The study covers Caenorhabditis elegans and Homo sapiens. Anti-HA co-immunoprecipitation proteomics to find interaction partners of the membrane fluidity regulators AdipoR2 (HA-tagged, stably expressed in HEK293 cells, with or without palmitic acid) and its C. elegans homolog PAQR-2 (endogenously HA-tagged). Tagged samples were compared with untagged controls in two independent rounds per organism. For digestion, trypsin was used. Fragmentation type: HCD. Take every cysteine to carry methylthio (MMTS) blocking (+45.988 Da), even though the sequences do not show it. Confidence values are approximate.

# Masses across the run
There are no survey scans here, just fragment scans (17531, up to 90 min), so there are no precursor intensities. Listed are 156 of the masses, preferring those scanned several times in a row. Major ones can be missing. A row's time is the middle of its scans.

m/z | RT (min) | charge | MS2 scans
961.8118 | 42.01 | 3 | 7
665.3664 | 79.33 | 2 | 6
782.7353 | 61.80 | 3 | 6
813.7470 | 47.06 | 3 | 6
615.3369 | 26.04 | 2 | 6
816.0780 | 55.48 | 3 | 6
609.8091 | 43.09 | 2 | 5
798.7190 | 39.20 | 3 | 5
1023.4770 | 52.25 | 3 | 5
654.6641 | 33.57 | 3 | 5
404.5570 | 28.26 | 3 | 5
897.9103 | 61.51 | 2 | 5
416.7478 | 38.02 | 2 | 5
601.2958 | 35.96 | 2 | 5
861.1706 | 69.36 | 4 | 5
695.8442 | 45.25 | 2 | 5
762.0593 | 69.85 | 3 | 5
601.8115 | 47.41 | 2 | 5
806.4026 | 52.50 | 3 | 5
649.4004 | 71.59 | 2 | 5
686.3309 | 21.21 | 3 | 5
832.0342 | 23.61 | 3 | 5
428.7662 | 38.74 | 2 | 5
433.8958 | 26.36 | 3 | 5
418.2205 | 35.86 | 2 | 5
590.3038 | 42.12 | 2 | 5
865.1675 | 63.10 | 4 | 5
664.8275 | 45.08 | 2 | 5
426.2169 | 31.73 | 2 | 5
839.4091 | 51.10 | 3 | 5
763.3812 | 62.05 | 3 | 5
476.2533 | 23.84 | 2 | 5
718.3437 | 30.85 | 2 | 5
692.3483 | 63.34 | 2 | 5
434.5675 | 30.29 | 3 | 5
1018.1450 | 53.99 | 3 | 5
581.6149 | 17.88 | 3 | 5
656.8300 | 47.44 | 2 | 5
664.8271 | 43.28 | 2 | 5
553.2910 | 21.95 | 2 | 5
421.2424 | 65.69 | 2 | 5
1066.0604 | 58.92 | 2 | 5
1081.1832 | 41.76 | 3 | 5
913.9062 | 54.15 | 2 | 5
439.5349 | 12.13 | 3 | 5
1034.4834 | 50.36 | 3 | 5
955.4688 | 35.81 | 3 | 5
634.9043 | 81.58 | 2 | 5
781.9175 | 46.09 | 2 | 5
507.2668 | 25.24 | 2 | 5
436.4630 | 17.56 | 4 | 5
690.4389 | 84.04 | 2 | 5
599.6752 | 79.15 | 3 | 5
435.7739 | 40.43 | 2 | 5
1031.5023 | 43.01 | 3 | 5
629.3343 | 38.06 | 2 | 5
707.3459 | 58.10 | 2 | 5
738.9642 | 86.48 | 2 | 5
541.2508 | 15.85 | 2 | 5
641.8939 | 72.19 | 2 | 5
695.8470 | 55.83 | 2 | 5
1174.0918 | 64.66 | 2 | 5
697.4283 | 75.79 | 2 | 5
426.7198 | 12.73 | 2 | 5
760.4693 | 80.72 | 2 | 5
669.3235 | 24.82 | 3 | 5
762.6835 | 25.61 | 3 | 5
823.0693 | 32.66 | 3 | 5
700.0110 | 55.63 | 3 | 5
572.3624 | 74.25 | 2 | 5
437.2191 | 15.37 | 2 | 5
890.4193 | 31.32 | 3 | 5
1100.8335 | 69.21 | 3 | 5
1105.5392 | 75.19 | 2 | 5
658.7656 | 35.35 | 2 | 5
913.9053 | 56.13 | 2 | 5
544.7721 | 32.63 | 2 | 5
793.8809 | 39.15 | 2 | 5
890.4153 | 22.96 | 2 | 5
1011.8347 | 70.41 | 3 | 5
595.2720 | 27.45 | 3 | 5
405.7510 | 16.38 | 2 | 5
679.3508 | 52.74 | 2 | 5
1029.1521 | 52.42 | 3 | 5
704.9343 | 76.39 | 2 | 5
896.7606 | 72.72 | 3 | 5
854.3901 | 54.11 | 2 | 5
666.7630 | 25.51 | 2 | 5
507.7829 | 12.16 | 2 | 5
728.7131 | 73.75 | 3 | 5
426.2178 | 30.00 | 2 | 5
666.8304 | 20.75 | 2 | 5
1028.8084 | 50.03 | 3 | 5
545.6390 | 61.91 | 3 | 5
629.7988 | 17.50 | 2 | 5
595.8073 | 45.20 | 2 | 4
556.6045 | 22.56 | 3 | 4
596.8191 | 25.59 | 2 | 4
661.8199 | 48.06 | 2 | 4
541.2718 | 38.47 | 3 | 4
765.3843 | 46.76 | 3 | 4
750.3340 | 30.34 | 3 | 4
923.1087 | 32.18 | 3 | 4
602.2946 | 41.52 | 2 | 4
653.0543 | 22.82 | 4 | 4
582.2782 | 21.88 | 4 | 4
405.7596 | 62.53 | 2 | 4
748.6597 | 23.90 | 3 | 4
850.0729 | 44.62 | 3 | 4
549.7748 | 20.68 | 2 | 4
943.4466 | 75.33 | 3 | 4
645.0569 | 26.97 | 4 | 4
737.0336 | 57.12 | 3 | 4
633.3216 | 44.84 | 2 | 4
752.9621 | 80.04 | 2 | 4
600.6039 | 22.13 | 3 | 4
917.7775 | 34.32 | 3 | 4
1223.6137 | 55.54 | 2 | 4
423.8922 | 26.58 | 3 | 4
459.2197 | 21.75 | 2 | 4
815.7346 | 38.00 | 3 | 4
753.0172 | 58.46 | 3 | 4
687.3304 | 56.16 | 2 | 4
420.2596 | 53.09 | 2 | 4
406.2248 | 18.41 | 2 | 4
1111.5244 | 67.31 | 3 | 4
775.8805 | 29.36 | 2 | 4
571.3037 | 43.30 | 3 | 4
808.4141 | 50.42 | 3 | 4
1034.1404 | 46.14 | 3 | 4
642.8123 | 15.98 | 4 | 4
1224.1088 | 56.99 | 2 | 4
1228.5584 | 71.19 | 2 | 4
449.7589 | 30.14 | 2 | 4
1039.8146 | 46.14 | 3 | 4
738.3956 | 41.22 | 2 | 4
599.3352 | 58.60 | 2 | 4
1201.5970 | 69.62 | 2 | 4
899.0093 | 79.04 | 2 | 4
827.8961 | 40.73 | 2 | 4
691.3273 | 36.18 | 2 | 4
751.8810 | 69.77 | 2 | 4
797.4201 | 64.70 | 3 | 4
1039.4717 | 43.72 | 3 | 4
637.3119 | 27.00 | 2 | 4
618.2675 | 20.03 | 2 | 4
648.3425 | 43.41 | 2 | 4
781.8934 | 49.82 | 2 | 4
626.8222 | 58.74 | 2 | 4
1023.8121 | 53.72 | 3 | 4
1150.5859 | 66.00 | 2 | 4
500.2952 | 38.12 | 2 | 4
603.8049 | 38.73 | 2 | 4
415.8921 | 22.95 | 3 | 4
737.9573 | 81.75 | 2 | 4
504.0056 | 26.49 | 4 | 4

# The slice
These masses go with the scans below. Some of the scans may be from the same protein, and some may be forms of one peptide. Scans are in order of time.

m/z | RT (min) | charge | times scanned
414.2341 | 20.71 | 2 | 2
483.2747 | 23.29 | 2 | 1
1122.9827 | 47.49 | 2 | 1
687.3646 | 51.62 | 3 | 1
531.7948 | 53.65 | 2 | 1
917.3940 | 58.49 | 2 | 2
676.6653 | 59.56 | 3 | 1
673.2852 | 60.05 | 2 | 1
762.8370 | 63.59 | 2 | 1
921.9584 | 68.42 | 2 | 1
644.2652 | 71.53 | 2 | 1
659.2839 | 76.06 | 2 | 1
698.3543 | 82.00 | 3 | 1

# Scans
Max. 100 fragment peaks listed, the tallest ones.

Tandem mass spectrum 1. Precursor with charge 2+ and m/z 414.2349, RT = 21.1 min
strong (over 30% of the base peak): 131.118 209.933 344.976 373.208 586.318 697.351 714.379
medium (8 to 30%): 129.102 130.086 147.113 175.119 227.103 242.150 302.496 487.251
Assigned peaks:
y1 +K: 147.113
y3 +PE: 373.208
y4 +N: 487.251
y5 +V: 586.318
y6 +Q: 714.379
b2 +IQ: 242.150
y1-18: 129.102
y1-17: 130.086
y6-17: 697.351
int PE: 227.103
Peptide matches:
1. IQVNPEK, probability 0.99

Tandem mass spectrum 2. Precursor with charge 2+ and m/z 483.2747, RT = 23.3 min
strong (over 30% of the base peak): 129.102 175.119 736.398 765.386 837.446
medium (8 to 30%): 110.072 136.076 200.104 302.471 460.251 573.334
Assigned peaks:
y1 +R: 175.119
y4 +VGE: 460.251
y5 +L: 573.334
y6 +Y: 736.398
y7 +T: 837.446
imm Y: 136.076
Peptide matches:
1. KTYLVGER, probability 0.99

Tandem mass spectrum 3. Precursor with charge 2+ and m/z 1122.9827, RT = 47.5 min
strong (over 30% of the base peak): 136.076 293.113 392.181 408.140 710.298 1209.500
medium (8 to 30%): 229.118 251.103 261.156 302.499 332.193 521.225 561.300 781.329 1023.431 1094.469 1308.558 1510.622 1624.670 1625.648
Assigned peaks:
y2 +NK: 261.156
y3 +A: 332.193
y5 +TQ: 561.300
y6 +C: 710.298
y7 +A: 781.329
y9 +NQ: 1023.431
y10 +A: 1094.469
y11 +D: 1209.500
y12 +V: 1308.558
y14 +SD: 1510.622
y15 +N: 1624.670
b2 +LD: 229.118
b3 +Y: 392.181
b4 +E: 521.225
int YE: 293.113
int DYE: 408.140
imm Y: 136.076
Peptide matches:
1. LDYEVNSDVDANQACTQANK picked at isotope +1, probability 0.99

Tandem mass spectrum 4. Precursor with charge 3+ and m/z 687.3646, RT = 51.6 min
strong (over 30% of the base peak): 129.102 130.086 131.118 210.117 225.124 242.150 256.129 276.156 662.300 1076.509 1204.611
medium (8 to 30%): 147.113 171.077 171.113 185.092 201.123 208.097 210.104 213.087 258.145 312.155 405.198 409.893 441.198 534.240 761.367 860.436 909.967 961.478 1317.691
Assigned peaks:
y1 +K: 147.113
y2 +E: 276.156
y3 +E: 405.198
y4 +E: 534.240
y5 +Q: 662.300
y6 +V: 761.367
y7 +V: 860.436
y8 +T: 961.478
y9 +D: 1076.509
y10 +K: 1204.611
y11 +L: 1317.691
y16^2: 909.967
b2 +LQ: 242.150
y1-18: 129.102
y1-17: 130.086
y2-18: 258.145
b2-17: 225.124
int VA: 171.113
int TV: 201.123
Peptide matches:
1. LQETVATLKDTVVQEEEK, probability 0.99

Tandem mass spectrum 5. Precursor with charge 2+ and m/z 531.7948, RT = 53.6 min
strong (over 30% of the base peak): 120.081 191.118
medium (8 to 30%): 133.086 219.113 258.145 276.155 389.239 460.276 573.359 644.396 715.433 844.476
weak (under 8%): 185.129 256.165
Assigned peaks:
y2 +EK: 276.155
y3 +L: 389.239
y4 +A: 460.276
y5 +L: 573.359
y6 +A: 644.396
y7 +A: 715.433
y8 +E: 844.476
b2 +AF: 219.113
y2-18: 258.145
a2: 191.118
int AL: 185.129
int AAL: 256.165
imm F: 120.081
Peptide matches:
1. AFEAALALEK, probability 0.99

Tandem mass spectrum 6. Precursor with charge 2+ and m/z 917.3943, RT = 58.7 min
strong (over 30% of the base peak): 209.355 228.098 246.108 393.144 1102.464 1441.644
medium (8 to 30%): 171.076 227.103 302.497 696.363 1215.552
Assigned peaks:
y6: 696.363
y9 +CQE: 1102.464
y10 +I: 1215.552
y12 +PE: 1441.644
b3 +TSG: 246.108
b4 +M[+15.9949]: 393.144
b2-18: 171.076
b3-18: 228.098
int PE: 227.103
Peptide matches:
1. TSGM[+15.9949]PEICQEYSGTLR, probability 0.90

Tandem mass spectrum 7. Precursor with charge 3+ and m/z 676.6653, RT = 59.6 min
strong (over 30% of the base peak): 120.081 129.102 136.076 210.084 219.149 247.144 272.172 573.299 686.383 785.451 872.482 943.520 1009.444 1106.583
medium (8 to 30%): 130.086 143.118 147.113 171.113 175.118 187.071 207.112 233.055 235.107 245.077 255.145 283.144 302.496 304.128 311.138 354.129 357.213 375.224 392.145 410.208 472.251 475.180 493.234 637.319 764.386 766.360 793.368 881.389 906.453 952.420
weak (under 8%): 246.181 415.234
Assigned peaks:
y1 +K: 147.113
y2 +V: 246.181
y3 +E: 375.224
y5 +FD: 637.319
y6 +E: 766.360
y7 +D: 881.389
y8 +A: 952.420
y9 +G: 1009.444
b7: 793.368
b8 +L: 906.453
y1-18: 129.102
y1-17: 130.086
y3-18: 357.213
int DEF: 392.145
imm F: 120.081
Peptide matches:
1. TKFETEGLIGADEFDEVK, probability 0.99
Likely co-fragmented peptide: VFYASVLTAEPR/2 at m/z 676.86, with y1 175.118, b2 247.144, y2 272.172, b3 410.208, y4 472.251, y5 573.299, y6 686.383, y7 785.451, y8 872.482, y9 943.520, y10 1106.583

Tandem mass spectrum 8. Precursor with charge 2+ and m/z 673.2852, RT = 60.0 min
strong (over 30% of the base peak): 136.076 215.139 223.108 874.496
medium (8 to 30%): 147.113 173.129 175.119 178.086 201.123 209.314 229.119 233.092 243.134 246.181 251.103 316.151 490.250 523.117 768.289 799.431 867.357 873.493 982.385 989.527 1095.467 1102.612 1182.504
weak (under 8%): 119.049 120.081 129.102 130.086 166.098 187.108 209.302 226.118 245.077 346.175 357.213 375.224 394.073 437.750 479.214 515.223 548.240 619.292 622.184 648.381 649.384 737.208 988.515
Assigned peaks:
y1 +K: 147.113
y2 +V: 246.181
y3 +E: 375.224
y4 +D: 490.250
y5 +E: 619.292
y6 +C: 768.289
y7 +V: 867.357
y8 +D: 982.385
y9 +L: 1095.467
y9^2: 548.240
y10 +S: 1182.504
b2 +YS: 251.103
b4 +LD: 479.214
y1-18: 129.102
y1-17: 130.086
y3-18: 357.213
b2-18: 233.092
b3-18: 346.175
a2: 223.108
int SL-28: 173.129
int SL: 201.123
int LD: 229.119
int ED: 245.077
int SLD: 316.151
int CED: 394.073
int CEDE: 523.117
imm Y: 136.076
Peptide matches:
1. YSLDVCEDEVK, probability 0.99

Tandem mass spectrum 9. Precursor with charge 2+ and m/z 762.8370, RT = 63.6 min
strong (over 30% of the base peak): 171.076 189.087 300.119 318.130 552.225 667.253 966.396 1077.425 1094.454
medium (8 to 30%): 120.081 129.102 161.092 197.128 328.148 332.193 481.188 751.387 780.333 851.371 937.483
Assigned peaks:
y3 +NAK: 332.193
y4 +C: 481.188
y5 +A: 552.225
y6 +D: 667.253
y7 +L: 780.333
y8 +A: 851.371
y9 +D: 966.396
y10 +Q: 1094.454
b2 +TS: 189.087
b3 +E: 318.130
y1-18: 129.102
y10-17: 1077.425
b2-18: 171.076
b3-18: 300.119
a2: 161.092
Peptide matches:
1. TSEIQDALDACNAK, probability 0.99

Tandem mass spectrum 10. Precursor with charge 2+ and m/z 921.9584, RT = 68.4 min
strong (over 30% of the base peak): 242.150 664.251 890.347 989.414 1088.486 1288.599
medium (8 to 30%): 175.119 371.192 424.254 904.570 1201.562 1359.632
Assigned peaks:
y1 +R: 175.119
y5: 664.251
y7 +PE: 890.347
y8 +V: 989.414
y9 +V: 1088.486
y10 +I: 1201.562
y11 +S: 1288.599
y12 +A: 1359.632
b3 +LGA: 242.150
int GALE: 371.192
Peptide matches:
1. LGALEASIVVPEPECNR, probability 0.99

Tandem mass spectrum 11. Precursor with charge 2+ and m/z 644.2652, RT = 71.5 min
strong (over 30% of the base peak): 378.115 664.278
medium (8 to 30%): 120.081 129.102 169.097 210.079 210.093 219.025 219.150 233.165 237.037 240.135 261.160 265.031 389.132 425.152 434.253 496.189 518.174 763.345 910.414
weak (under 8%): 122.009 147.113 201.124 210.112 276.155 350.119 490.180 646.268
Assigned peaks:
y1 +K: 147.113
y2 +E: 276.155
y3 +C: 425.152
y4 +A: 496.189
y6 +PA: 664.278
y7 +V: 763.345
y8 +F: 910.414
b2 +CD: 265.031
b3 +I: 378.115
y1-18: 129.102
y6-18: 646.268
a1: 122.009
a2: 237.037
a3: 350.119
int PA: 169.097
int IF-28: 233.165
int PAA: 240.135
int IF: 261.160
int PAAC: 389.132
int PAACE: 518.174
imm F: 120.081
Peptide matches:
1. CDIFVPAACEK, probability 0.99

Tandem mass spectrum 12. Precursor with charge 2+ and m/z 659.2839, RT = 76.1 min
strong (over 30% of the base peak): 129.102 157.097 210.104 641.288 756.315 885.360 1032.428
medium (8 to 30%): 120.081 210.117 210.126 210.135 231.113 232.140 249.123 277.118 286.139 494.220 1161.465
Assigned peaks:
y2 +GR: 232.140
y4 +CL: 494.220
y5 +F: 641.288
y6 +D: 756.315
y7 +E: 885.360
y8 +F: 1032.428
y9 +E: 1161.465
b2 +GV: 157.097
b3 +E: 286.139
a2: 129.102
int EF-28: 249.123
int EF: 277.118
imm F: 120.081
Peptide matches:
1. GVEFEDFCLGR, probability 0.99

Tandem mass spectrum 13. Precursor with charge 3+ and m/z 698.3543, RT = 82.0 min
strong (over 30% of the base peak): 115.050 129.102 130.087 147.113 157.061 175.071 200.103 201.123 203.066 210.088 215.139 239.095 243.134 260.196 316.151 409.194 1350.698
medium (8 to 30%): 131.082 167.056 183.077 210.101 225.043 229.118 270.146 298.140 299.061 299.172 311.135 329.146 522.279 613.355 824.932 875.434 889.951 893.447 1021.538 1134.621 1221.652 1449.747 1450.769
Assigned peaks:
y1 +K: 147.113
y2 +L: 260.196
y3 +C: 409.194
y4 +L: 522.279
y7 +EEL: 893.447
y8 +K: 1021.538
y9 +L: 1134.621
y10 +S: 1221.652
y11 +E: 1350.698
y12 +V: 1449.747
y14^2 +AQ: 824.932
b2 +SD: 203.066
b3 +L: 316.151
y1-18: 129.102
y1-17: 130.087
y7-18: 875.434
b3-18: 298.140
a2: 175.071
int AQ: 200.103
int SL: 201.123
int LE-28: 215.139
int DL: 229.118
int LE: 243.134
int AQV: 299.172
int EAQ-18: 311.135
int EAQ: 329.146
Peptide matches:
1. SDLEAQVESLKEELLCLK, probability 0.50
2. SDLEAQVESLKEELICLK, probability 0.50
The sequence fits with Ile and with Leu.

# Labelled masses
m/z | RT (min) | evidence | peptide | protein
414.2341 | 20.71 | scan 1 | IQVNPEK | F01G4.6
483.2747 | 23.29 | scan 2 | KTYLVGER | eef-1G
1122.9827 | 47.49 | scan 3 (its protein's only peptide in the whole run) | LDYEVNSDVDANQACTQANK picked at isotope +1 | nspg-13 (rests on one peptide)
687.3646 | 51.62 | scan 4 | LQETVATLKDTVVQEEEK | myo-2
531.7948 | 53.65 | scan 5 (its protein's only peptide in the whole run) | AFEAALALEK | ftn-2 (rests on one peptide)
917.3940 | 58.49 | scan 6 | TSGM[+15.9949]PEICQEYSGTLR | DSG1 of Homo sapiens, a contaminant
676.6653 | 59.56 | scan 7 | TKFETEGLIGADEFDEVK | myo-2
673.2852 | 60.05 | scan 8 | YSLDVCEDEVK | gdh-1
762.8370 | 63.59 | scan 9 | TSEIQDALDACNAK | myo-2
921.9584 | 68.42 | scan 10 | LGALEASIVVPEPECNR | F37C4.5
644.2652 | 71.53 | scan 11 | CDIFVPAACEK | gdh-1
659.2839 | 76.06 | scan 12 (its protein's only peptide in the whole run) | GVEFEDFCLGR | cgh-1 (rests on one peptide)
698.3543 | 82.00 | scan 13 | SDLEAQVESLKEELLCLK (I or L uncertain) | -

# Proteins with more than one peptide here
- Scans 4, 7 and 9: 3 peptides of Myosin-2 (myo-2, P12845, Caenorhabditis elegans). These scans cover residues 868-885, 1389-1406 and 1413-1426 of its 1947 residues.
- Scans 8 and 11: 2 peptides of Glutamate dehydrogenase (gdh-1, Q23621, Caenorhabditis elegans). These scans cover residues 130-140 and 356-366 of its 536 residues.